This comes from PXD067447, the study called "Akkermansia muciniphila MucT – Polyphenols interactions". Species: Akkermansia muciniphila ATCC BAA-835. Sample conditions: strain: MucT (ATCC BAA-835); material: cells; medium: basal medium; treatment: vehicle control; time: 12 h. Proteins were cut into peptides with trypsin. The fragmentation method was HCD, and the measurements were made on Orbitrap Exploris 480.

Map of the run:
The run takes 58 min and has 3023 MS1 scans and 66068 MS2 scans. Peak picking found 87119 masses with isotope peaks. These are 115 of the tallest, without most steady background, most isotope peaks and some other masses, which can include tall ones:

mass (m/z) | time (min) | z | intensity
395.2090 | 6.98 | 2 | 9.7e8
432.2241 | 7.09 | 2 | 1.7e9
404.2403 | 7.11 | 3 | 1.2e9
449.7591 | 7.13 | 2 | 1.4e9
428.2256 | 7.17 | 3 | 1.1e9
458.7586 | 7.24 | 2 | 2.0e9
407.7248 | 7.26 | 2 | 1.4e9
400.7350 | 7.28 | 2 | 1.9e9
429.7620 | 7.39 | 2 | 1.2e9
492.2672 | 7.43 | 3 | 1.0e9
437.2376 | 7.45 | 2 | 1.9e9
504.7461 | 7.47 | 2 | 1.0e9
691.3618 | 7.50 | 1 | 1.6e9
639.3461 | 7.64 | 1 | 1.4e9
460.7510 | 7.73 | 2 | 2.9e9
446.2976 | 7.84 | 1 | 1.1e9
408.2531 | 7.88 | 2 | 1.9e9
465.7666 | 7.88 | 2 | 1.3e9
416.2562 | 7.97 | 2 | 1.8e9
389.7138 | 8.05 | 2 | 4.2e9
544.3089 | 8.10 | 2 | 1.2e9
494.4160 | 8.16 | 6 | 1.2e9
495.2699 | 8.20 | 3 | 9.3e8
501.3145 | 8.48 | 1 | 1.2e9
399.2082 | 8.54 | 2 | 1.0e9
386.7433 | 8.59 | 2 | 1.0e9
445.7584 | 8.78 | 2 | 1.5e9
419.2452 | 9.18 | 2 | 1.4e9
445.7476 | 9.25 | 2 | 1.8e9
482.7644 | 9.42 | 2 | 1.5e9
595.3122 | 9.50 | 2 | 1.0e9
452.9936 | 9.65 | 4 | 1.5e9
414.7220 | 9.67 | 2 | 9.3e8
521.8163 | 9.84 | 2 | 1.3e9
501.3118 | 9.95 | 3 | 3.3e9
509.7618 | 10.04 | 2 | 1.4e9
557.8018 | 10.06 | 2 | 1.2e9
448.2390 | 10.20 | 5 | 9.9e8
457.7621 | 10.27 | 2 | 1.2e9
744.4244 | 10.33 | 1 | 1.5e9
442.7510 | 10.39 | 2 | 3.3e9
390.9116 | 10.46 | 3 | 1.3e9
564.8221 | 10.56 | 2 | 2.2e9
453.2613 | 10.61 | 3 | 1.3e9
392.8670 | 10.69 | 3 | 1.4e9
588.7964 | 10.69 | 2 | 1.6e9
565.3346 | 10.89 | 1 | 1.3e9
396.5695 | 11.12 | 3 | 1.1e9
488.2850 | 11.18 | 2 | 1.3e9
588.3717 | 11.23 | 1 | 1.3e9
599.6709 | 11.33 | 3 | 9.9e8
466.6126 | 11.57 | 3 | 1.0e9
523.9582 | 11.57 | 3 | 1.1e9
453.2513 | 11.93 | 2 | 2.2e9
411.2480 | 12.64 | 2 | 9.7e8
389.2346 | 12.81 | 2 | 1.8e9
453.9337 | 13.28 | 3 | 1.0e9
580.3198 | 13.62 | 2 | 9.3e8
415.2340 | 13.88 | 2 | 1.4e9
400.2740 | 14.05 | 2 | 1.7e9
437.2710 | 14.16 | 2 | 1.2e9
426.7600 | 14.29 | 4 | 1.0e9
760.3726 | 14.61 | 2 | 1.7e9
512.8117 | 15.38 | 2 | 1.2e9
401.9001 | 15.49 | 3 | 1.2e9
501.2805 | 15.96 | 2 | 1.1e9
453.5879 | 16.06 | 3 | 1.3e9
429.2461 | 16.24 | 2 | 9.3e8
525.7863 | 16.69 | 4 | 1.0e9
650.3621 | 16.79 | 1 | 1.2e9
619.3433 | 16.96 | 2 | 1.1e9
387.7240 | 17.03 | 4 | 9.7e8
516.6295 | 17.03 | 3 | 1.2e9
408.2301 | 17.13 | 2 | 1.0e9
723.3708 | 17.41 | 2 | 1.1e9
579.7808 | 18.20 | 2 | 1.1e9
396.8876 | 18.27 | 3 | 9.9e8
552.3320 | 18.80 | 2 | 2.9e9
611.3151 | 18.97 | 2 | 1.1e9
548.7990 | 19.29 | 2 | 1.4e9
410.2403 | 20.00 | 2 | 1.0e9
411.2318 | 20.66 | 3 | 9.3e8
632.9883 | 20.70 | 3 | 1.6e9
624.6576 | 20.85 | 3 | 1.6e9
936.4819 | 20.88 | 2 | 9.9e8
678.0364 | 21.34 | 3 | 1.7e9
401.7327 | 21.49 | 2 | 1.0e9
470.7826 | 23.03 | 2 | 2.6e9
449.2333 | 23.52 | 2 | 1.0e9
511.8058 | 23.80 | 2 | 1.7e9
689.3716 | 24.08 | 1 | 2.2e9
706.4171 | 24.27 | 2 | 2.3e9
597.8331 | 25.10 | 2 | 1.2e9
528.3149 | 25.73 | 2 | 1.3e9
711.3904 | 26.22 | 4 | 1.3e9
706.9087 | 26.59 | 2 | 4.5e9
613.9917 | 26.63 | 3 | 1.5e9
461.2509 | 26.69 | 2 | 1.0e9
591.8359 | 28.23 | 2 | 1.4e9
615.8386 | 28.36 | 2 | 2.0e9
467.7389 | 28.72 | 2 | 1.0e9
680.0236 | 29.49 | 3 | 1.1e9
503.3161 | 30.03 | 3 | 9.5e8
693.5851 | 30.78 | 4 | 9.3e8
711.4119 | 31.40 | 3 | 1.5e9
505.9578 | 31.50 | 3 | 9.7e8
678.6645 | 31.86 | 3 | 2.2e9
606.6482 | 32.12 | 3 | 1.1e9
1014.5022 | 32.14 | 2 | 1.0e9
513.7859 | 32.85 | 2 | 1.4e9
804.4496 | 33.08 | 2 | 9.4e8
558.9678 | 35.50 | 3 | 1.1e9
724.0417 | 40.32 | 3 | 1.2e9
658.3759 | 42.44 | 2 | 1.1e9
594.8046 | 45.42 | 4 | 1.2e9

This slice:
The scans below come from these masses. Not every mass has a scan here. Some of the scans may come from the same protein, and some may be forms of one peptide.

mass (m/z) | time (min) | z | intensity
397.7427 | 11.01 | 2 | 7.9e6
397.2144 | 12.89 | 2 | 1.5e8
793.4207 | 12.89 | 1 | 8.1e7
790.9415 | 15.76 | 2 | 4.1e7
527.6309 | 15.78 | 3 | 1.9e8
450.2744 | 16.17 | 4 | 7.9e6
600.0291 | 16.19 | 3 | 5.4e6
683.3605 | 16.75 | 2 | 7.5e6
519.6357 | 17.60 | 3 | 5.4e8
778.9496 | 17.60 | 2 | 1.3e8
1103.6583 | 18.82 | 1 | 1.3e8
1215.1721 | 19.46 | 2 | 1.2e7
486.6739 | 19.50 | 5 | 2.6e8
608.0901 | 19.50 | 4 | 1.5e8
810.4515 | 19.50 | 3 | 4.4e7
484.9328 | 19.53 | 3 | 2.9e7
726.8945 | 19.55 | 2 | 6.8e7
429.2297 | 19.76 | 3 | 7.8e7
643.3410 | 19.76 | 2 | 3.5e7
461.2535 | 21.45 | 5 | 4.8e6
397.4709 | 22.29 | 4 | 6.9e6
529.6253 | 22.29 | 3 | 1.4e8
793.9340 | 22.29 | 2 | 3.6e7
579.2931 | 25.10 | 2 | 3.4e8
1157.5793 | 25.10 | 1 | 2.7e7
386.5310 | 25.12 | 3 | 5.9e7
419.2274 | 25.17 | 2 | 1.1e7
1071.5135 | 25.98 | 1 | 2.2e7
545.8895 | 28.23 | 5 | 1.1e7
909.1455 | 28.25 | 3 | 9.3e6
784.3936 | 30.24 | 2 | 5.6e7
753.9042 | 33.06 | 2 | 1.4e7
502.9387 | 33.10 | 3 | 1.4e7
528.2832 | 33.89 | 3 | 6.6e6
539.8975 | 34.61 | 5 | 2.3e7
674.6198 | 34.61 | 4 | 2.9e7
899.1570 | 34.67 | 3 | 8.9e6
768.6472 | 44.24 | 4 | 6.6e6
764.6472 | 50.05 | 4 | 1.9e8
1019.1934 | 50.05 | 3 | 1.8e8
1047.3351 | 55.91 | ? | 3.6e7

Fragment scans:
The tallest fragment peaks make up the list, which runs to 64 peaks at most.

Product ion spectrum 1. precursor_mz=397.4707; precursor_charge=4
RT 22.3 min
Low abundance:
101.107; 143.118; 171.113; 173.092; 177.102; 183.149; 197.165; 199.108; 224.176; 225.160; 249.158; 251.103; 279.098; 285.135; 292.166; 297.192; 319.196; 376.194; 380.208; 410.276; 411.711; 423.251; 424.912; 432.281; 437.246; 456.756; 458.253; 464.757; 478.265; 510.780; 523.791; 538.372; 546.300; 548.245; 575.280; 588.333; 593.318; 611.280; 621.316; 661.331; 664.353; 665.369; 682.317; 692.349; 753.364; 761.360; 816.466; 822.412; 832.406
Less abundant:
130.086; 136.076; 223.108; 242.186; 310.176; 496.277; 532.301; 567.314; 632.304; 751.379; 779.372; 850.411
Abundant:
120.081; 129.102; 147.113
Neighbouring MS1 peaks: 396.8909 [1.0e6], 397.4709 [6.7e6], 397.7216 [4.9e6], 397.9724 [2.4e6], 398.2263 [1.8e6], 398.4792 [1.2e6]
Candidate peptides:
1. KLPAKYDGFAVSYK - 99%
Source protein: Tetratricopeptide repeat protein (Amuc_0543, B2UP11)
Labelled peaks:
ion	m/z
a1	101.107
immonium F	120.081
y1-H2O	129.102
y1-NH3	130.086
immonium Y	136.076
int(AV-CO)	143.118
y1	147.113
int(AV)	171.113
y3 2+	199.108
int(SY-CO)	223.108
b2-H2O	224.176
b2-NH3	225.160
b2	242.186
int(SY)	251.103
int(YD)	279.098
y2-H2O	292.166
int(PAK)	297.192
y2	310.176
b4	410.276
b8 2+	437.246
y4-H2O	478.265
y4	496.277
b9 2+	510.780
b5	538.372
b10 2+	546.300
y5	567.314
int(PAKYD)	575.280
int(PAKYDG)	632.304
b7	816.466

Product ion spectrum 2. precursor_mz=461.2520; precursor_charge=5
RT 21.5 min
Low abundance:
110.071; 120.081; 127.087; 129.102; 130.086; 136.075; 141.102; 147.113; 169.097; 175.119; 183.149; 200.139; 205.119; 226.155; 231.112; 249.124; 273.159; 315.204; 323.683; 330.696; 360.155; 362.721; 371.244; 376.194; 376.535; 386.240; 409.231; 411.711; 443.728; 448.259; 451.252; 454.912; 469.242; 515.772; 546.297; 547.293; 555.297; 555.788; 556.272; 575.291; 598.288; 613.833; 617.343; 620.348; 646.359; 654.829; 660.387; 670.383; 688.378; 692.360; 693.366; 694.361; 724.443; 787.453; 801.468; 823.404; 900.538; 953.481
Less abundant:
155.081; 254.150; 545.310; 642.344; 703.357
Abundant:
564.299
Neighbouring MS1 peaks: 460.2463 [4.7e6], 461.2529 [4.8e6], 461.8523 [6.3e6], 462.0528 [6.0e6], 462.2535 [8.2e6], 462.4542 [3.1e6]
Candidate peptides:
1. LPAKYDGFAVSYKHPAAVAPAK selected as M+1 - 90%
Source protein: Tetratricopeptide repeat protein (Amuc_0543, B2UP11)
Labelled peaks:
ion	m/z
immonium H	110.071
immonium F	120.081
y1-H2O	129.102
y1-NH3	130.086
immonium Y	136.075
y1	147.113
a2	183.149
y2-H2O	200.139
y3	315.204
y8 2+	362.721
y4	386.240
y12 2+	620.348
y8	724.443

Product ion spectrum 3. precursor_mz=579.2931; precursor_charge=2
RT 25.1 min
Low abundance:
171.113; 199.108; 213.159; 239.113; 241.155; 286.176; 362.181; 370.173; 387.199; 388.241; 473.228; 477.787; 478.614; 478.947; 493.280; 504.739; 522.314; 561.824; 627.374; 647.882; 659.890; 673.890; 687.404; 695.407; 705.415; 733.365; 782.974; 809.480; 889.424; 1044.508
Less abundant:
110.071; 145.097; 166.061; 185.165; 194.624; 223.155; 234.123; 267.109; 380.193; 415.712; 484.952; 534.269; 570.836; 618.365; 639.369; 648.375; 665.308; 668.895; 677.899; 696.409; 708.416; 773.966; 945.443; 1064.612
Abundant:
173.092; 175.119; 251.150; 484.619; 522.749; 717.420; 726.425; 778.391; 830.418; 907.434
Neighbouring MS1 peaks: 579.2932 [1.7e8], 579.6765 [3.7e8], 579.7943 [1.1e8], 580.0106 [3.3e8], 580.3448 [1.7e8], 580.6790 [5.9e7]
Candidate peptides:
1. LHELMFPDR - 99%
Source protein: Tetratricopeptide repeat protein (Amuc_0543, B2UP11)
Labelled peaks:
ion	m/z
immonium H	110.071
y1	175.119
a2	223.155
b2	251.150
b3-H2O	362.181
y3-NH3	370.173
b3	380.193
y3	387.199
b4	493.280
y8 2+	522.749
y4	534.269
y5	665.308
y6	778.391
y7-H2O	889.424
y7	907.434
Apparently also in the isolation window: LVDPDCQLVR, charge 2, m/z 579.30; its peaks: b2 213.159, y6 733.365, y7 830.418, y8 945.443, y9 1044.508

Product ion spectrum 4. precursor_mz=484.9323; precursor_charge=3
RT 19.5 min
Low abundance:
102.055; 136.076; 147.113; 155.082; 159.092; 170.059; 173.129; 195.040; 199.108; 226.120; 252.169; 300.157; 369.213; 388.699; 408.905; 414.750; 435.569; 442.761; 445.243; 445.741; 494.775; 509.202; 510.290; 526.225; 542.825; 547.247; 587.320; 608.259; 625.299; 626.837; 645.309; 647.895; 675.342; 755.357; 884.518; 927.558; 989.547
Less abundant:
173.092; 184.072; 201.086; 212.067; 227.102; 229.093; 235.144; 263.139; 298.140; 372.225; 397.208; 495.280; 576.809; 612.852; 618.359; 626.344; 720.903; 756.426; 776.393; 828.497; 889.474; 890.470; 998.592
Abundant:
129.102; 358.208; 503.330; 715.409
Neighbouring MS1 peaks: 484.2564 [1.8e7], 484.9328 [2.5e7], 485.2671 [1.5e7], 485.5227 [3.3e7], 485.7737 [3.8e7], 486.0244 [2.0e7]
Candidate peptides:
1. NNPEAVIPDSRLK - 99%
Source protein: Tetratricopeptide repeat protein (Amuc_0543, B2UP11)
Labelled peaks:
ion	m/z
immonium E	102.055
y1-H2O	129.102
y1	147.113
b2-NH3	212.067
b2	229.093
y4 2+	252.169
int(PEA)	298.140
y6 2+	358.208
int(PEAV)	397.208
y11 3+	408.905
y7 2+	414.750
y4	503.330
b5-NH3	509.202
int(PEAVI)	510.290
b5	526.225
y11 2+	612.852
y5	618.359
b6	625.299
y6	715.409
y7	828.497
y8	927.558
y9	998.592
Apparently also in the isolation window: AEVYVLTKEEGGR, charge 3, m/z 484.26; its peaks: b2 201.086, b3 300.157, y5 547.247, y6 675.342, y7 776.393, y8 889.474

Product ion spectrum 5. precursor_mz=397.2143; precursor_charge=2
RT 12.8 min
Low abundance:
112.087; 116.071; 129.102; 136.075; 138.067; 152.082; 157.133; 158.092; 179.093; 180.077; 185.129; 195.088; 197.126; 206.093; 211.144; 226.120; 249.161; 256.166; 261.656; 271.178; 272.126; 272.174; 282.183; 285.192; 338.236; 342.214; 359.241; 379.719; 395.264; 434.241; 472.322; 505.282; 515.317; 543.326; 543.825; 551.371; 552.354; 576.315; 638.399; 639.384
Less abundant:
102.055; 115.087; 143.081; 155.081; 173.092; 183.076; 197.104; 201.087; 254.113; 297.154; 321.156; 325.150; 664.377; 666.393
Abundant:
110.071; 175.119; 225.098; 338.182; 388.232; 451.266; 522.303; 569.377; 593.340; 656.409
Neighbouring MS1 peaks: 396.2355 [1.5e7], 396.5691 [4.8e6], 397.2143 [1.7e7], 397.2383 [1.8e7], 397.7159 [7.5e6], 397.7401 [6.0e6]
Candidate peptides:
1. EAAALYR - 99%
Source protein: Tetratricopeptide repeat protein (Amuc_0543, B2UP11)
Labelled peaks:
ion	m/z
a1	102.055
immonium R-NH3	112.087
int(AA-CO)	115.087
immonium Y	136.075
int(AA)	143.081
int(AL-CO)	157.133
y1-NH3	158.092
a2	173.092
y1	175.119
b2-H2O	183.076
int(AL)	185.129
b2	201.087
b3-H2O	254.113
int(AAL)	256.166
y4 2+	261.656
b3	272.126
y2-NH3	321.156
b4-H2O	325.150
y2	338.182
y3-NH3	434.241
y3	451.266
y4-NH3	505.282
y4	522.303
y5-NH3	576.315
y5	593.340
y6	664.377
Apparently also in the isolation window: HSPLALR, charge 2, m/z 397.24; its peaks: b2 225.098, y3 359.241, y4 472.322, y5 569.377, y6 656.409

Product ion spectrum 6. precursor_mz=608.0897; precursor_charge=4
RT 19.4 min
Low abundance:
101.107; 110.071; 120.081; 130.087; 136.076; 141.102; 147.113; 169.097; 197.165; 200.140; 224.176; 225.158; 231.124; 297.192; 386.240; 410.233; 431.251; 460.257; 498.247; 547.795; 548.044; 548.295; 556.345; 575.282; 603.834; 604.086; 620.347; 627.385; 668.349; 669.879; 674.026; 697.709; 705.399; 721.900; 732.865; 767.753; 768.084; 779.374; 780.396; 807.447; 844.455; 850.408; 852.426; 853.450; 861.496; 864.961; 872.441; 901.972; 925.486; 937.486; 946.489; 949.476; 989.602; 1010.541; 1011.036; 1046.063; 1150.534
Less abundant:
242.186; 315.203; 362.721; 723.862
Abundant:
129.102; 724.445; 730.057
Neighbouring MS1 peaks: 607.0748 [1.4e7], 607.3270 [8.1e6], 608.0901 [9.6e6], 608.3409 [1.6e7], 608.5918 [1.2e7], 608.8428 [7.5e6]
Relative to scan 1, the neutral mass is about 842.48 Da heavier. The peaks in common include scan 1's b2 and y1. Shifted by that mass, divided by the ion's charge: that scan's y3 2+ to 620.347 (y12 2+ here).
Candidate peptides:
1. KLPAKYDGFAVSYKHPAAVAPAK - 99%
Source protein: Tetratricopeptide repeat protein (Amuc_0543, B2UP11)
Labelled peaks:
ion	m/z
a1	101.107
immonium H	110.071
immonium F	120.081
y1-H2O	129.102
y1-NH3	130.087
immonium Y	136.076
int(PA-CO)	141.102
y1	147.113
int(PA)	169.097
y2-H2O	200.140
b2-H2O	224.176
b2-NH3	225.158
b2	242.186
y3-H2O	297.192
y3	315.203
y8 2+	362.721
y4	386.240
y9 2+	431.251
int(PAKY)	460.257
y21 4+	547.795
y21 4+ M+1	548.044
y21 4+ M+2	548.295
y6	556.345
int(PAKYD)	575.282
p-NH3 4+	603.834
p-NH3 4+ M+1	604.086
y12 2+	620.347
y7	627.385
y13 2+	669.879
y19 3+	674.026
y20 3+	697.709
y14 2+	705.399
y8	724.445
y21 3+	730.057
y22 3+	767.753
y22 3+ M+1	768.084
y16 2+	807.447
b15 2+	853.450
y9	861.496
y17 2+	864.961
y18 2+	946.489
y19 2+	1010.541
y19 2+ M+1	1011.036
y20 2+	1046.063

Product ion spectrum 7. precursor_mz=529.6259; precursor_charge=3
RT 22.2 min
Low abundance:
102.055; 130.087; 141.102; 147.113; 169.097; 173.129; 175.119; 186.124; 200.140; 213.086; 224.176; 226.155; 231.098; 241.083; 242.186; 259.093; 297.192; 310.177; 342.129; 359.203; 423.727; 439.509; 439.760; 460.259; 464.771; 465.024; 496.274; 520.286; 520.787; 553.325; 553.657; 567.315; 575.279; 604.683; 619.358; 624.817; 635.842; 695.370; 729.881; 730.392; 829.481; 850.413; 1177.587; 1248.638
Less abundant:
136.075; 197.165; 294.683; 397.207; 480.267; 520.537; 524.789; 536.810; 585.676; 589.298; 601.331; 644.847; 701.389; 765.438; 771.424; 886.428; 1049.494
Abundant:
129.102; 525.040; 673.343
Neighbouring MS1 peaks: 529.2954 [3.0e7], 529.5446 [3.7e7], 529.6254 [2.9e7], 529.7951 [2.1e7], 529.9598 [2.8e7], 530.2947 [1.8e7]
The same neutral mass as scan 1, at another charge and at about the same time. The peaks in common include scan 1's b2, y1, y2, y4 and y5.
Candidate peptides:
1. KLPAKYDGFAVSYK - 99%
Source protein: Tetratricopeptide repeat protein (Amuc_0543, B2UP11)
Labelled peaks:
ion	m/z
y1-H2O	129.102
y1-NH3	130.087
immonium Y	136.075
y1	147.113
b2-H2O	224.176
b2	242.186
int(PAK)	297.192
y2	310.177
y3	397.207
int(PAKY)	460.259
y4	496.274
y5	567.315
int(PAKYD)	575.279
y10 2+	589.298
y11 2+	624.817
y12 2+	673.343
y13 2+	729.881
y8	886.428
y9	1049.494
y10	1177.587
y11	1248.638

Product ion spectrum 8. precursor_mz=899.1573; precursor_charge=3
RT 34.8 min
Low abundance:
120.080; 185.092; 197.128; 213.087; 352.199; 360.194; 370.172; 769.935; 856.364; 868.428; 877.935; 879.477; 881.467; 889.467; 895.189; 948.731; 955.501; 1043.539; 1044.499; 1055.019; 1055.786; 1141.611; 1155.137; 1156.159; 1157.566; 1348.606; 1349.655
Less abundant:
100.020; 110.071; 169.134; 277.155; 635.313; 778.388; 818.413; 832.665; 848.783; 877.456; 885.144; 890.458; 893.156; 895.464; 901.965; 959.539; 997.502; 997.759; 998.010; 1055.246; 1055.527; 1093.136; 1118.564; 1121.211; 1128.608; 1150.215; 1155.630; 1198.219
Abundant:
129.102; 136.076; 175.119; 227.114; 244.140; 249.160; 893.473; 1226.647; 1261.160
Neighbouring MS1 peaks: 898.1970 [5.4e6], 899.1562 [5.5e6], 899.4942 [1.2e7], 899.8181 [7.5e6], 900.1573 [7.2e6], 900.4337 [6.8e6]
Candidate peptides:
1. SRPVPVKEAAALYRLHELMFPDR - 90%
Source protein: Tetratricopeptide repeat protein (Amuc_0543, B2UP11)
Labelled peaks:
ion	m/z
immonium H	110.071
immonium F	120.080
immonium Y	136.076
int(PV-CO)	169.134
y1	175.119
int(PD-CO)	185.092
int(PV)	197.128
int(PD)	213.087
b2-NH3	227.114
b2	244.140
int(LY-CO)	249.160
int(LY)	277.155
y3-NH3	370.172
b14 2+	769.935
y6	778.388
p-H2O 3+	893.156
p-NH3 3+	893.473
y15 2+	901.965
b17 2+	959.539
y8	1044.499
y19 2+	1128.608
b20 2+	1155.137
b20 2+ M+1	1155.630
y9	1157.566
y21 2+	1226.647
b22 2+	1261.160

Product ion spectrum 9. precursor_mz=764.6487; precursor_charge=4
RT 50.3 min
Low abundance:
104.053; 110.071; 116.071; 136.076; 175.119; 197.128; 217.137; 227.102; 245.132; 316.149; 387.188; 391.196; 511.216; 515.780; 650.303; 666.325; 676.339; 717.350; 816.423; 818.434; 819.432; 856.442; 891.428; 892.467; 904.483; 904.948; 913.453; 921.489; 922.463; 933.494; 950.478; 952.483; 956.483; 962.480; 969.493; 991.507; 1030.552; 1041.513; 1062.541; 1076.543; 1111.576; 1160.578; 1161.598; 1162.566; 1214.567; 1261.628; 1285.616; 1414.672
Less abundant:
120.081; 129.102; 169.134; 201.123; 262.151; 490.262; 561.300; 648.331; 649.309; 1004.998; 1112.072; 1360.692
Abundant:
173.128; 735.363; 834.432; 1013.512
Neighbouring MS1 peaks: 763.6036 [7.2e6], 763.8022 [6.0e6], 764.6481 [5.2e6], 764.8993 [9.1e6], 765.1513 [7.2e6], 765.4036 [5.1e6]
Candidate peptides:
1. SLDAYLRMPDVVKFFENPVVSSAVESR - 99%
Source protein: Tetratricopeptide repeat protein (Amuc_0543, B2UP11)
Labelled peaks:
ion	m/z
immonium M	104.053
immonium F	120.081
immonium Y	136.076
int(PV-CO)	169.134
a2	173.128
y1	175.119
int(PV)	197.128
b2	201.123
y2	262.151
b3	316.149
b4	387.188
y3	391.196
y4	490.262
y10 2+	515.780
y5	561.300
y6	648.331
y7-H2O	717.350
y7	735.363
y8-H2O	816.423
b14 2+	818.434
b7	819.432
y8	834.432
y9	933.494
b8	950.478
y25 3+	952.483
b16 2+	956.483
b17-NH3 2+	1004.998
b17 2+	1013.512
y10	1030.552
b19 2+	1111.576
b19 2+ M+1	1112.072
b10	1162.566
b11	1261.628
b12	1360.692

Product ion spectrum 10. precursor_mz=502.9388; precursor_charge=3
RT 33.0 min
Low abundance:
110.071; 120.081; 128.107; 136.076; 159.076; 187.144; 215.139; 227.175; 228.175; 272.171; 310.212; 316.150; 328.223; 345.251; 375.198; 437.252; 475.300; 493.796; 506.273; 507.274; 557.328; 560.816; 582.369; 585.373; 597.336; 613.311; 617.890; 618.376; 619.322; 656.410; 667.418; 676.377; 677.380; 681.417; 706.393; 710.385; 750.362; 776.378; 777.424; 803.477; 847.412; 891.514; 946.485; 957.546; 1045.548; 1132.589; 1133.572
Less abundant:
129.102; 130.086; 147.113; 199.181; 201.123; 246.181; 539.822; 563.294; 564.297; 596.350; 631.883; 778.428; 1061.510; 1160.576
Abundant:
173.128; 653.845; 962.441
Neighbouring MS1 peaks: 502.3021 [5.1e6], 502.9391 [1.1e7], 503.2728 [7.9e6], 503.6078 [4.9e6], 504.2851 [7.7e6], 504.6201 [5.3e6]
Candidate peptides:
1. SLDAYLRMPDVVK - 99%
Source protein: Tetratricopeptide repeat protein (Amuc_0543, B2UP11)
Labelled peaks:
ion	m/z
y1-H2O	129.102
y1-NH3	130.086
immonium Y	136.076
y1	147.113
y3 2+	173.128
b2	201.123
y2	246.181
b3	316.150
y3-NH3	328.223
y3	345.251
y5	557.328
y9 2+	560.816
int(YLRM)	564.297
y11 2+	653.845
y12 2+	710.385
y8	957.546
Apparently also in the isolation window: LLTLGSFPR, charge 2, m/z 502.30; its peaks: b2 227.175, y2 272.171, y4 506.273, y5 563.294, y6 676.377, y7 777.424

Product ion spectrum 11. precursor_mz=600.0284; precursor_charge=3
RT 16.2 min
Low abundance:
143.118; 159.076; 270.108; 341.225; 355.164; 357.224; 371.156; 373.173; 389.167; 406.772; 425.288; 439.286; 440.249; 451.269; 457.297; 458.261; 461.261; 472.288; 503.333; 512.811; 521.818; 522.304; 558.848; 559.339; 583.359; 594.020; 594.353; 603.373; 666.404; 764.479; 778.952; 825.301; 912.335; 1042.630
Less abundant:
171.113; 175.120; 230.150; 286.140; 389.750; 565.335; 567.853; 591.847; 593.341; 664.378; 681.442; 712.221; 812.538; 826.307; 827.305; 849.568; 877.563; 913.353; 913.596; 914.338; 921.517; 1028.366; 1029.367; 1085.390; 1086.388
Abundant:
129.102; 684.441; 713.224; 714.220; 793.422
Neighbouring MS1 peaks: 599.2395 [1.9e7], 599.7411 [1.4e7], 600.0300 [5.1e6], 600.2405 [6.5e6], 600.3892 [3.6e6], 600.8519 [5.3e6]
Against scan 5, this peptide measures about 1004.65 Da heavier. Recurring here: that scan's y1, y3, y4, y5 and y6.
Candidate peptides:
1. LKSRPVPVKEAAALYR - 99%
Source protein: Tetratricopeptide repeat protein (Amuc_0543, B2UP11)
Labelled peaks:
ion	m/z
y1	175.120
b6 2+	341.225
b7 2+	389.750
b8 2+	439.286
y3	451.269
y8 2+	461.261
b9 2+	503.333
y4	522.304
b10-H2O 2+	558.848
b10-NH3 2+	559.339
b10 2+	567.853
y5	593.341
p-H2O 3+	594.020
p-NH3 3+	594.353
b11 2+	603.373
y6	664.378
b6	681.442
y14 2+	778.952
y7	793.422
a8	849.568
b8	877.563
y8	921.517

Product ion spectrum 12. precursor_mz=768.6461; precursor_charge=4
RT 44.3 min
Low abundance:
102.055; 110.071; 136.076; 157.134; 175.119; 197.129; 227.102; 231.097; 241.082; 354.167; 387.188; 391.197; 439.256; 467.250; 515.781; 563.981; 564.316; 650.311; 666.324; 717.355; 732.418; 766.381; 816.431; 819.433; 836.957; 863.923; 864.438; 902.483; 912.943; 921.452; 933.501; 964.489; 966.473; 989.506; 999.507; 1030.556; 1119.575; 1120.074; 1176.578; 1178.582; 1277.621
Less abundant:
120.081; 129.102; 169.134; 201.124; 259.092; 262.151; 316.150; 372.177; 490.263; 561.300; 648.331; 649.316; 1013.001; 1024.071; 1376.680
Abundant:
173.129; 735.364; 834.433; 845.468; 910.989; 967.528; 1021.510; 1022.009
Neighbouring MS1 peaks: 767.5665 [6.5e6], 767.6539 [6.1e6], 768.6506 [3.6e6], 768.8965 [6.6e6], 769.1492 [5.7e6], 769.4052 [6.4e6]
Against scan 9, the neutral mass is about 15.99 Da heavier. Recurring here: that scan's y4, y5, y6, y7, y8, y9, y10 and y10 2+. Moved by the same mass, divided by the ion's charge: scan 9's b8 to 966.473, b11 to 1277.621, b12 to 1376.680, b16 2+ to 964.489, b17 2+ to 1021.510.
Candidate peptides:
1. SLDAYLRM[+15.9949]PDVVKFFENPVVSSAVESR - 99%
Source protein: Tetratricopeptide repeat protein (Amuc_0543, B2UP11)
Labelled peaks:
ion	m/z
immonium E	102.055
immonium F	120.081
immonium Y	136.076
int(PV-CO)	169.134
a2	173.129
y1	175.119
int(PV)	197.129
b2	201.124
y2	262.151
b3	316.150
b4	387.188
y3	391.197
y9 2+	467.250
y4	490.263
y10 2+	515.781
y5	561.300
y6	648.331
y7-H2O	717.355
y7	735.364
b7	819.433
y8	834.433
y9	933.501
b16 2+	964.489
b8	966.473
b17-NH3 2+	1013.001
b17 2+	1021.510
b17 2+ M+1	1022.009
y10	1030.556
b19 2+	1119.575
b19 2+ M+1	1120.074
b11	1277.621
b12	1376.680

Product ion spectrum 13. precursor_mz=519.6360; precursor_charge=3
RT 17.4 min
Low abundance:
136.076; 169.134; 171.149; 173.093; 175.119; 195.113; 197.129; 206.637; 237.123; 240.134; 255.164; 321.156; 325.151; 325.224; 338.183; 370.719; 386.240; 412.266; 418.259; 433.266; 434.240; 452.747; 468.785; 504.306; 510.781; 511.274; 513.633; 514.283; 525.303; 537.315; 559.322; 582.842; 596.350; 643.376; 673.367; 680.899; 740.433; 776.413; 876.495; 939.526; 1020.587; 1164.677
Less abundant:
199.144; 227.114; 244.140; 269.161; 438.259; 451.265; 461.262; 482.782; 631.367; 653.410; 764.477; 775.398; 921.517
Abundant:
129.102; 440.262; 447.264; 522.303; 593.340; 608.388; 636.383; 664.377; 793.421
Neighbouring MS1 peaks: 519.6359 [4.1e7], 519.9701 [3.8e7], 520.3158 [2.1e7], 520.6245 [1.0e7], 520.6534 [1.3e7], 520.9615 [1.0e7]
Relative to scan 11, the neutral mass is about 241.18 Da lighter. Shared peaks include that scan's y1, y3, y4, y5, y6, y7, y8 and y8 2+. Shifted by that mass, divided by the ion's charge: that scan's b6 to 440.262 (b4 here), b7 2+ to 269.161 (b5 2+ here), b8 to 636.383 (b6 here), b10 2+ to 447.264 (b8 2+ here), b11 2+ to 482.782 (b9 2+ here).
Candidate peptides:
1. SRPVPVKEAAALYR - 99%
Source protein: Tetratricopeptide repeat protein (Amuc_0543, B2UP11)
Labelled peaks:
ion	m/z
immonium Y	136.076
int(PV-CO)	169.134
y1	175.119
int(PV)	197.129
b2-NH3	227.114
b2	244.140
b5 2+	269.161
y2-NH3	321.156
int(PVK)	325.224
y2	338.183
a4	412.266
y3-NH3	434.240
b8-H2O 2+	438.259
b4	440.262
b8 2+	447.264
y3	451.265
y8-NH3 2+	452.747
y8 2+	461.262
b9 2+	482.782
p-H2O 3+	513.633
y4	522.303
int(PVKEA)	525.303
b5	537.315
y10 2+	559.322
y5	593.340
a6	608.388
b6	636.383
y6	664.377
b7	764.477
y7	793.421
b8-NH3	876.495
y8	921.517
y9	1020.587
Apparently also in the isolation window: VVVPPKGAAPSAVPAAK, charge 3, m/z 520.32; its peaks: b2 199.144, y4 386.240, y7 643.376, y8 740.433, y11 939.526, y13 1164.677

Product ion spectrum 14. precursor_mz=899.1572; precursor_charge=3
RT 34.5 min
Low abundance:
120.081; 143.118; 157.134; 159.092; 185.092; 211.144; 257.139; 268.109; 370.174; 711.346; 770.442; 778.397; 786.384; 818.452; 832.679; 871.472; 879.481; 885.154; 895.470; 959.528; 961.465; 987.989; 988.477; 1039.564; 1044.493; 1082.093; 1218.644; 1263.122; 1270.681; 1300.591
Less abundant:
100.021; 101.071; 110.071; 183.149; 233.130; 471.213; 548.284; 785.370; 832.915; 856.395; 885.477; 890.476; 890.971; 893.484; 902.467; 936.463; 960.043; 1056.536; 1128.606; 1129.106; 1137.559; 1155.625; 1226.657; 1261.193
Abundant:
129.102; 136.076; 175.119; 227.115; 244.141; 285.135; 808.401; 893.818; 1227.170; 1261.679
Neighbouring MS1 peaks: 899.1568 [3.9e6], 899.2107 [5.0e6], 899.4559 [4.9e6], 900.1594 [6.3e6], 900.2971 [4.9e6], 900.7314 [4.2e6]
The same precursor as scan 8 and at about the same time. Recurring here: scan 8's b2, b17 2+, y1, y6, y8, y19 2+ and y21 2+.
Candidate peptides:
1. SRPVPVKEAAALYRLHELMFPDR - 60%
2. another sequence or form - 40%
Source protein: Tetratricopeptide repeat protein (Amuc_0543, B2UP11), if the peptide is right
Labelled peaks:
ion	m/z
immonium H	110.071
immonium F	120.081
immonium Y	136.076
y1	175.119
b2-NH3	227.115
b2	244.141
y3-NH3	370.174
y6	778.397
p-NH3 3+	893.484
b17 2+	959.528
y8	1044.493
y19 2+	1128.606
y19 2+ M+1	1129.106
y21 2+	1226.657
b22 2+	1261.193

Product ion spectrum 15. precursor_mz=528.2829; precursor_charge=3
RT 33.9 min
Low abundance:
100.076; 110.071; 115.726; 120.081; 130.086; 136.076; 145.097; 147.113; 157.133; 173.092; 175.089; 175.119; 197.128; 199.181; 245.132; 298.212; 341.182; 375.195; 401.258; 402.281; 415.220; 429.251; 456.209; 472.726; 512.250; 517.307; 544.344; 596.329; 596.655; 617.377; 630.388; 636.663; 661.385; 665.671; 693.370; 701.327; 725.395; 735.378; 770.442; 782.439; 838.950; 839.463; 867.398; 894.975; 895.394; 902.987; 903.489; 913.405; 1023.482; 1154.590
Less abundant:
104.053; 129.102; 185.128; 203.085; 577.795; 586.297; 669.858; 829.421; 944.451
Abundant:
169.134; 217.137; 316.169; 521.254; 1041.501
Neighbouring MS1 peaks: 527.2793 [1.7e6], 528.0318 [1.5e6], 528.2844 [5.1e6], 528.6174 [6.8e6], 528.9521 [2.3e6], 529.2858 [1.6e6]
Candidate peptides:
1. IMALIPDKDWN[-17.0265]GVK - 70%
2. another sequence or form - 30%
Source protein: Tetratricopeptide repeat protein (Amuc_0543, B2UP11), if the peptide is right
Labelled peaks:
ion	m/z
immonium M	104.053
y1-H2O	129.102
y1-NH3	130.086
y1	147.113
int(AL-CO)	157.133
int(MA-CO)	175.089
int(AL)	185.128
int(MA)	203.085
a2	217.137
b2	245.132
int(ALI)	298.212
b3	316.169
int(PDK)	341.182
a4	401.258
b4	429.251
int(PDKD)	456.209
y8 2+	472.726
y9-H2O 2+	512.250
y9 2+	521.254
y10 2+	577.795
y5	586.297
y12 2+	669.858
y6	701.327
y13 2+	735.378
y7	829.421
y8	944.451
y9-H2O	1023.482
y9	1041.501
y10	1154.590

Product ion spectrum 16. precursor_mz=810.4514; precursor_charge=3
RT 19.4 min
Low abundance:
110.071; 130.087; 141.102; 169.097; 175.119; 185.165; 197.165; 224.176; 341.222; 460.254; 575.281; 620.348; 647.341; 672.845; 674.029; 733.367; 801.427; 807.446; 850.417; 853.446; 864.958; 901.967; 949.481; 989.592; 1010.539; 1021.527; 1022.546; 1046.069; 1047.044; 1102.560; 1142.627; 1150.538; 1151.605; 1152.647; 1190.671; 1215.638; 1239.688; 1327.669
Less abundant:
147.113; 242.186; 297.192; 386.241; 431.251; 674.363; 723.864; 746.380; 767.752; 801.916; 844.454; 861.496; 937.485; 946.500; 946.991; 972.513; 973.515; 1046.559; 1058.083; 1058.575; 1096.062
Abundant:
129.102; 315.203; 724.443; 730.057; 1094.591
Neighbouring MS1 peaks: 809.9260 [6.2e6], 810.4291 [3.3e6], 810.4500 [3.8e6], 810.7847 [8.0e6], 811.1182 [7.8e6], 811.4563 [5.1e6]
Same neutral mass as scan 6, at another charge and at about the same time. Shared peaks include that scan's y12 2+, y16 2+, y17 2+, y18 2+, y19 2+, y20 2+, y21 3+ and y22 3+.
Candidate peptides:
1. KLPAKYDGFAVSYKHPAAVAPAK - 99%
Source protein: Tetratricopeptide repeat protein (Amuc_0543, B2UP11)
Labelled peaks:
ion	m/z
immonium H	110.071
y1-H2O	129.102
y1-NH3	130.087
int(PA-CO)	141.102
y1	147.113
int(PA)	169.097
b2-H2O	224.176
b2	242.186
y3-H2O	297.192
y3	315.203
y4	386.241
y9 2+	431.251
int(PAKY)	460.254
int(PAKYD)	575.281
y12 2+	620.348
y8	724.443
y21 3+	730.057
y22 3+	767.752
y16 2+	807.446
b15 2+	853.446
y9	861.496
y17 2+	864.958
y18 2+	946.500
y10	989.592
y19 2+	1010.539
b19 2+	1022.546
y20 2+	1046.069
b20 2+	1058.083
y21 2+	1094.591
y22-NH3 2+	1142.627
y11	1152.647
b11	1190.671
y12	1239.688

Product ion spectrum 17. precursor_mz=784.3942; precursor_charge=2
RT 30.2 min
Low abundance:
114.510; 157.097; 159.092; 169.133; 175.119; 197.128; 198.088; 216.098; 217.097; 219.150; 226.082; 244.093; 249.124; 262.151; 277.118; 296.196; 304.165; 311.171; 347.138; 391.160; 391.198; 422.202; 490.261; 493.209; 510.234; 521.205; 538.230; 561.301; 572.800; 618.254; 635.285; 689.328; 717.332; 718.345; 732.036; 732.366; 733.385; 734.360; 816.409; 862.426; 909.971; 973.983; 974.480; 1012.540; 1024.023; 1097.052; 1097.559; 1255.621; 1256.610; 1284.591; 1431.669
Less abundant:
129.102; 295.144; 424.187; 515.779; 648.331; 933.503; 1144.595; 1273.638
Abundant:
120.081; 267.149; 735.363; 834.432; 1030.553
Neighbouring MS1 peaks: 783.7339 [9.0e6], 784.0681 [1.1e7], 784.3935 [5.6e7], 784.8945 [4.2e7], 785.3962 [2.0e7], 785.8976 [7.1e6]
Against scan 9, this peptide measures about 1487.79 Da lighter. The peaks in common include scan 9's y4, y5, y6, y7, y8, y9, y10 and y10 2+.
Candidate peptides:
1. FFENPVVSSAVESR - 99%
Source protein: Tetratricopeptide repeat protein (Amuc_0543, B2UP11)
Labelled peaks:
ion	m/z
immonium F	120.081
int(PV-CO)	169.133
y1	175.119
int(PV)	197.128
int(EN-CO)	216.098
int(EN-H2O)	226.082
int(EN)	244.093
int(FE-CO)	249.124
y2	262.151
a2	267.149
int(FE)	277.118
b2	295.144
int(PVV)	296.196
int(NPV)	311.171
int(FEN)	391.160
y3	391.198
b3	424.187
y4	490.261
a4	510.234
y10 2+	515.779
b4-NH3	521.205
b4	538.230
y5	561.301
y11 2+	572.800
b5-NH3	618.254
b5	635.285
y6	648.331
y7	735.363
y8	834.432
y9	933.503
y10-H2O	1012.540
y10	1030.553
y11	1144.595
y12-H2O	1255.621
y12-NH3	1256.610
y12	1273.638

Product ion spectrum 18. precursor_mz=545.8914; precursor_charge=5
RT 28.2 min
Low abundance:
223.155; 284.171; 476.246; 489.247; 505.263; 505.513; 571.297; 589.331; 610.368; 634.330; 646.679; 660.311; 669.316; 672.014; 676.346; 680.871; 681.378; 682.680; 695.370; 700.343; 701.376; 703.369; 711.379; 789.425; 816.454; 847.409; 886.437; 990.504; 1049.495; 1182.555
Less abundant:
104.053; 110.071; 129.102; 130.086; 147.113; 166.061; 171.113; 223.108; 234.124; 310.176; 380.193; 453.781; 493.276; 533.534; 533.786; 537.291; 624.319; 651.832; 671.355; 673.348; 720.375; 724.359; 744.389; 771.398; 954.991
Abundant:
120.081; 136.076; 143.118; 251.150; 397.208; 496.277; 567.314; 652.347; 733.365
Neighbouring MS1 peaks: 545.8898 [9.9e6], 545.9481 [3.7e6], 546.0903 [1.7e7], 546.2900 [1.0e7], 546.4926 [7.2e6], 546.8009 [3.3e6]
Against scan 7, this peptide measures about 1138.56 Da heavier. The peaks in common include scan 7's y1, y2, y3, y4, y5, y8, y9 and y12 2+.
Candidate peptides:
1. LHELMFPDRKLPAKYDGFAVSYK - 99%
Source protein: Tetratricopeptide repeat protein (Amuc_0543, B2UP11)
Labelled peaks:
ion	m/z
immonium M	104.053
immonium H	110.071
immonium F	120.081
y1-H2O	129.102
y1-NH3	130.086
immonium Y	136.076
int(AV-CO)	143.118
y1	147.113
int(AV)	171.113
a2	223.155
b2	251.150
y2	310.176
b3	380.193
y3	397.208
b4	493.276
y4	496.277
y5	567.314
int(PDRKL)	610.368
b5	624.319
b10 2+	634.330
b16 3+	652.347
b17 3+	671.355
y12 2+	673.348
y18 3+	701.376
b18 3+	720.375
y8	886.437
y9	1049.495

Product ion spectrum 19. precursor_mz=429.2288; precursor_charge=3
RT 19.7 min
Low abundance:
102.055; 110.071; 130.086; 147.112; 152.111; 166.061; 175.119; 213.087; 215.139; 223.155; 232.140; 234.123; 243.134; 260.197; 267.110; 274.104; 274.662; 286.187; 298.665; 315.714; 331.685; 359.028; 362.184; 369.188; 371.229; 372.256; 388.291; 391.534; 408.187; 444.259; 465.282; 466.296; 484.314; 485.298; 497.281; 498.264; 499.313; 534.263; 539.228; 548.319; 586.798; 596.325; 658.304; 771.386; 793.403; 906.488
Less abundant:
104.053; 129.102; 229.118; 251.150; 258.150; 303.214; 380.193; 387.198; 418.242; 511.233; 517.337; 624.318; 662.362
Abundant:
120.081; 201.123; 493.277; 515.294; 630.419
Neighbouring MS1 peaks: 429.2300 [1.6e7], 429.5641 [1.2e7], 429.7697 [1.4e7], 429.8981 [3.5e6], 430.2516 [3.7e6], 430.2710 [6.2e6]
Against scan 3, this peptide measures about 128.09 Da heavier. The peaks in common include scan 3's b2, b3 and b4. Shifted by that mass: scan 3's y1 to 303.214 (y2 here), y3 to 515.294 (y4 here), y4 to 662.362 (y5 here), y5 to 793.403 (y6 here), y6 to 906.488 (y7 here).
Candidate peptides:
1. LHELMFPDRK - 99%
Source protein: Tetratricopeptide repeat protein (Amuc_0543, B2UP11)
Labelled peaks:
ion	m/z
immonium E	102.055
immonium M	104.053
immonium H	110.071
immonium F	120.081
y1-H2O	129.102
y1-NH3	130.086
y1	147.112
y2 2+	152.111
int(PD)	213.087
int(EL-CO)	215.139
a2	223.155
int(EL)	243.134
b2	251.150
y4 2+	258.150
int(HE)	267.110
y2-NH3	286.187
y2	303.214
y5 2+	331.685
b3-H2O	362.184
int(PDR)	369.188
b3	380.193
y9 3+	391.534
y3	418.242
a4	465.282
b4	493.277
y4-H2O	497.281
y4-NH3	498.264
int(HELM)	511.233
y4	515.294
y9 2+	586.798
a5	596.325
b5	624.318
y5	662.362
b6	771.386
y6	793.403
y7	906.488

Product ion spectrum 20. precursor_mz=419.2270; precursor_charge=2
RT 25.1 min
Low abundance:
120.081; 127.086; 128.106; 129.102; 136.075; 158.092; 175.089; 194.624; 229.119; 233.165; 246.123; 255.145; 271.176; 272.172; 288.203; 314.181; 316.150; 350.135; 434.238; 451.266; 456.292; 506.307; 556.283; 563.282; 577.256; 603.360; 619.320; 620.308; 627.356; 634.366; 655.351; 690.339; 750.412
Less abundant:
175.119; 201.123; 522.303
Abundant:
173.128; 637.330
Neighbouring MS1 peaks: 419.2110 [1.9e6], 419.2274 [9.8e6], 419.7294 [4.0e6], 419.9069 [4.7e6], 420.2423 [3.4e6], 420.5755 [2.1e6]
Relative to scan 9, this peptide measures about 2218.13 Da lighter. Recurring here: that scan's b2, b3 and y1.
Candidate peptides:
1. SLDAYLR - 99%
Source protein: Tetratricopeptide repeat protein (Amuc_0543, B2UP11)
Labelled peaks:
ion	m/z
immonium Y	136.075
y1-NH3	158.092
a2	173.128
y1	175.119
b2	201.123
int(LD)	229.119
y2-NH3	271.176
y2	288.203
b3	316.150
int(DAY)	350.135
y3-NH3	434.238
y3	451.266
y4	522.303
y5-H2O	619.320
y5-NH3	620.308
y5	637.330
y6	750.412
Apparently also in the isolation window: AVRDNVFAIPR, charge 3, m/z 419.91; its peaks: y2 272.172, y4 456.292, b5 556.283, y5 603.360, b6 655.351

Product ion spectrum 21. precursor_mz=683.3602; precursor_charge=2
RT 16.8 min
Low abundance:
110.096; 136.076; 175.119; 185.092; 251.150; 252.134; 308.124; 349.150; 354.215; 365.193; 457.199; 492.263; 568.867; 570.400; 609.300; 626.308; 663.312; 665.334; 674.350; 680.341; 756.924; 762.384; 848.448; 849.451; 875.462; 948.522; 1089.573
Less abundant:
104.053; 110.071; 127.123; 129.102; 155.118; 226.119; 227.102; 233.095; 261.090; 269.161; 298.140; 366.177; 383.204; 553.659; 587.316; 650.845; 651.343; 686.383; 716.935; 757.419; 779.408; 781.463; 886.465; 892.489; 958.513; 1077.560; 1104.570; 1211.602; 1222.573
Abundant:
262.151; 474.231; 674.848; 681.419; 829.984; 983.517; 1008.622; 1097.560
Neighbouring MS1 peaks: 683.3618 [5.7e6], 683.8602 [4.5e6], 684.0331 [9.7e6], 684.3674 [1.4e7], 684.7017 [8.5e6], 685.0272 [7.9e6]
Candidate peptides:
1. [+26.0157]-KNNPEAVIPDSR - 90%
Source protein: Tetratricopeptide repeat protein (Amuc_0543, B2UP11)
Labelled peaks:
ion	m/z
a1	127.123
b1	155.118
y1	175.119
int(PE)	227.102
b2-H2O	251.150
b2-NH3	252.134
y2	262.151
b2	269.161
int(PEA)	298.140
b3-H2O	365.193
b3-NH3	366.177
b3	383.204
y4	474.231
y9 2+	492.263
y5	587.316
b5	609.300
b6-NH3	663.312
p-H2O 2+	674.350
p-NH3 2+	674.848
b6	680.341
y6	686.383
y7	757.419
b7-NH3	762.384
b7	779.408
b8-NH3	875.462
y8	886.465
b8	892.489
y9	983.517
y10	1097.560
b10	1104.570
y11	1211.602

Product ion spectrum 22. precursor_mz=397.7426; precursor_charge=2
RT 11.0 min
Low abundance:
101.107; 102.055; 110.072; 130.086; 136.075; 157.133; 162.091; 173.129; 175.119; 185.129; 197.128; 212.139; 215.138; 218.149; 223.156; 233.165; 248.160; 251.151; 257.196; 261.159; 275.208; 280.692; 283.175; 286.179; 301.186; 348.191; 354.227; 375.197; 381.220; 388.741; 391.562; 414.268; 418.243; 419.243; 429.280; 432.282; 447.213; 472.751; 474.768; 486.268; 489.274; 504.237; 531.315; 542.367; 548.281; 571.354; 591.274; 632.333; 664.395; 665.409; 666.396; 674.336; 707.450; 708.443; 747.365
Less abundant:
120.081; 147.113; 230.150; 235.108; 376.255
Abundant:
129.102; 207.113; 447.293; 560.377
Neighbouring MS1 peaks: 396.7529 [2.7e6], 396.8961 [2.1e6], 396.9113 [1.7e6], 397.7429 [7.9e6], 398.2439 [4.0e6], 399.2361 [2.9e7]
Candidate peptides:
1. SFLATKK - 99%
Source protein: Tetratricopeptide repeat protein (Amuc_0543, B2UP11)
Labelled peaks:
ion	m/z
immonium K	101.107
immonium F	120.081
y1-H2O	129.102
y1-NH3	130.086
y1	147.113
int(LA-CO)	157.133
int(LA)	185.129
a2	207.113
int(TK-H2O)	212.139
int(TK)	230.150
int(FL-CO)	233.165
b2	235.108
y2-H2O	257.196
int(FL)	261.159
y2	275.208
y5 2+	280.692
int(ATK-H2O)	283.175
int(LAT)	286.179
int(ATK)	301.186
b3	348.191
y6 2+	354.227
y3	376.255
p-H2O 2+	388.741
int(LATK)	414.268
y4-H2O	429.280
y4	447.293
y5-H2O	542.367
y5	560.377
y6	707.450

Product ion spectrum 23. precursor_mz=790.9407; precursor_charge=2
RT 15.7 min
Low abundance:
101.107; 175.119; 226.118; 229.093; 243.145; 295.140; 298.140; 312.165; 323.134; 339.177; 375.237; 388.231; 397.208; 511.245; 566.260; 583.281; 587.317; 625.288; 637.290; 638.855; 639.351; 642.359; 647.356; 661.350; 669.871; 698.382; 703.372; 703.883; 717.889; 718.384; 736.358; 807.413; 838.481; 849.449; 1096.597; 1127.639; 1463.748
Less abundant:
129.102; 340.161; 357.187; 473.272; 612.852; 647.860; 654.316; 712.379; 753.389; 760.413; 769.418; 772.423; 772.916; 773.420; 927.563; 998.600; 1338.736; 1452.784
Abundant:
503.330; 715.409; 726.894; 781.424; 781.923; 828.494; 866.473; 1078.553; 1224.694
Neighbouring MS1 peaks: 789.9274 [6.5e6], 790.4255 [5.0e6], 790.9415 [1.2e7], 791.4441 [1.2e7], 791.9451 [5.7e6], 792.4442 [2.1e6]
Against scan 4, the neutral mass is about 128.09 Da heavier. Recurring here: scan 4's y4, y6, y7, y8, y9 and y11 2+. Moved by the same mass: that scan's b2 to 357.187 (b3 here), b5 to 654.316 (b6 here), b6 to 753.389 (b7 here).
Candidate peptides:
1. KNNPEAVIPDSRLK - 99%
Source protein: Tetratricopeptide repeat protein (Amuc_0543, B2UP11)
Labelled peaks:
ion	m/z
a1	101.107
y1-H2O	129.102
b2-NH3	226.118
int(NN)	229.093
b2	243.145
int(PEA)	298.140
b3-H2O	339.177
b3-NH3	340.161
b3	357.187
int(PEAV)	397.208
y4	503.330
b5-NH3	566.260
b5	583.281
y11 2+	612.852
b6-NH3	637.290
b6	654.316
b12 2+	661.350
y12 2+	669.871
y6-NH3	698.382
y6	715.409
b13 2+	717.889
y13-NH3 2+	718.384
y13 2+	726.894
b7-NH3	736.358
b7	753.389
y7	828.494
a8	838.481
b8-NH3	849.449
b8	866.473
y8	927.563
y9	998.600
b10	1078.553
y10	1127.639
y11	1224.694
y12	1338.736
y13	1452.784

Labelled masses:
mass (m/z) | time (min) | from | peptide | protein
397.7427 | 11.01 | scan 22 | SFLATKK | Tetratricopeptide repeat protein (B2UP11)
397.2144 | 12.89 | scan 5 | EAAALYR | Tetratricopeptide repeat protein (B2UP11)
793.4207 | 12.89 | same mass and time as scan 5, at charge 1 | EAAALYR | Tetratricopeptide repeat protein (B2UP11)
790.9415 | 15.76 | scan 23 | KNNPEAVIPDSRLK | Tetratricopeptide repeat protein (B2UP11)
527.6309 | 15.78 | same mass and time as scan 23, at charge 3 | KNNPEAVIPDSRLK | Tetratricopeptide repeat protein (B2UP11)
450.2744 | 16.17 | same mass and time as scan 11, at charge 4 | LKSRPVPVKEAAALYR | Tetratricopeptide repeat protein (B2UP11)
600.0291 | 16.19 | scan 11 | LKSRPVPVKEAAALYR | Tetratricopeptide repeat protein (B2UP11)
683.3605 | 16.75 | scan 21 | [+26.0157]-KNNPEAVIPDSR | Tetratricopeptide repeat protein (B2UP11)
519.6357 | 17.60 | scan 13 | SRPVPVKEAAALYR | Tetratricopeptide repeat protein (B2UP11)
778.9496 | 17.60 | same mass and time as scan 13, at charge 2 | SRPVPVKEAAALYR | Tetratricopeptide repeat protein (B2UP11)
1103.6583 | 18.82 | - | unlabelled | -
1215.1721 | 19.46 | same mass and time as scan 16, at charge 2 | KLPAKYDGFAVSYKHPAAVAPAK | Tetratricopeptide repeat protein (B2UP11)
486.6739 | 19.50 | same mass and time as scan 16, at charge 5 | KLPAKYDGFAVSYKHPAAVAPAK | Tetratricopeptide repeat protein (B2UP11)
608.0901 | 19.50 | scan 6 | KLPAKYDGFAVSYKHPAAVAPAK | Tetratricopeptide repeat protein (B2UP11)
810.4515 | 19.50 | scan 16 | KLPAKYDGFAVSYKHPAAVAPAK | Tetratricopeptide repeat protein (B2UP11)
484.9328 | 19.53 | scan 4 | NNPEAVIPDSRLK | Tetratricopeptide repeat protein (B2UP11)
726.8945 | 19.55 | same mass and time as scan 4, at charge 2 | NNPEAVIPDSRLK | Tetratricopeptide repeat protein (B2UP11)
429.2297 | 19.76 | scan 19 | LHELMFPDRK | Tetratricopeptide repeat protein (B2UP11)
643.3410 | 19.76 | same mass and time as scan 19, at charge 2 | LHELMFPDRK | Tetratricopeptide repeat protein (B2UP11)
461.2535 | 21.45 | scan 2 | LPAKYDGFAVSYKHPAAVAPAK selected as M+1 | Tetratricopeptide repeat protein (B2UP11)
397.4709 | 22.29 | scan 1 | KLPAKYDGFAVSYK | Tetratricopeptide repeat protein (B2UP11)
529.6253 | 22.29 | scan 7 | KLPAKYDGFAVSYK | Tetratricopeptide repeat protein (B2UP11)
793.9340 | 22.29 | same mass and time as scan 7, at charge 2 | KLPAKYDGFAVSYK | Tetratricopeptide repeat protein (B2UP11)
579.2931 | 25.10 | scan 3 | LHELMFPDR | Tetratricopeptide repeat protein (B2UP11)
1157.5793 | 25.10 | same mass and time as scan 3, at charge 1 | LHELMFPDR | Tetratricopeptide repeat protein (B2UP11)
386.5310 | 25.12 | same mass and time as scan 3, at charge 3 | LHELMFPDR | Tetratricopeptide repeat protein (B2UP11)
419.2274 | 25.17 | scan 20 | SLDAYLR | Tetratricopeptide repeat protein (B2UP11)
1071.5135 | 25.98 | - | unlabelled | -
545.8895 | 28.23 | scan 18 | LHELMFPDRKLPAKYDGFAVSYK | Tetratricopeptide repeat protein (B2UP11)
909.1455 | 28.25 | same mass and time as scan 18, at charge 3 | LHELMFPDRKLPAKYDGFAVSYK | Tetratricopeptide repeat protein (B2UP11)
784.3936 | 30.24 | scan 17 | FFENPVVSSAVESR | Tetratricopeptide repeat protein (B2UP11)
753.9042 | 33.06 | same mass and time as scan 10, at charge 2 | SLDAYLRMPDVVK | Tetratricopeptide repeat protein (B2UP11)
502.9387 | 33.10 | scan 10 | SLDAYLRMPDVVK | Tetratricopeptide repeat protein (B2UP11)
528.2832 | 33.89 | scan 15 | IMALIPDKDWN[-17.0265]GVK (uncertain) | Tetratricopeptide repeat protein (B2UP11), if the peptide is right
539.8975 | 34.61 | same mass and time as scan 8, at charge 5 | SRPVPVKEAAALYRLHELMFPDR | Tetratricopeptide repeat protein (B2UP11)
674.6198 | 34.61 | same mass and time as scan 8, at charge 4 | SRPVPVKEAAALYRLHELMFPDR | Tetratricopeptide repeat protein (B2UP11)
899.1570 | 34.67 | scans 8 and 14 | SRPVPVKEAAALYRLHELMFPDR | Tetratricopeptide repeat protein (B2UP11)
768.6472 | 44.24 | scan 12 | SLDAYLRM[+15.9949]PDVVKFFENPVVSSAVESR | Tetratricopeptide repeat protein (B2UP11)
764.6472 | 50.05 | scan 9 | SLDAYLRMPDVVKFFENPVVSSAVESR | Tetratricopeptide repeat protein (B2UP11)
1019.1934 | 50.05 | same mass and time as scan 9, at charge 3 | SLDAYLRMPDVVKFFENPVVSSAVESR | Tetratricopeptide repeat protein (B2UP11)
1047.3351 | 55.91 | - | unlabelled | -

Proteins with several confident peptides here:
- Scans 1, 2, 3, 4, 5, 6, 7, 8, 9, 10, 11, 12, 13, 16, 17, 18, 19, 20, 21, 22 and 23: 18 peptides of Tetratricopeptide repeat protein (Amuc_0543, B2UP11). These scans cover residues 182-188 and 241-327 of its 340 residues. Scans 14 and 15 may belong here too.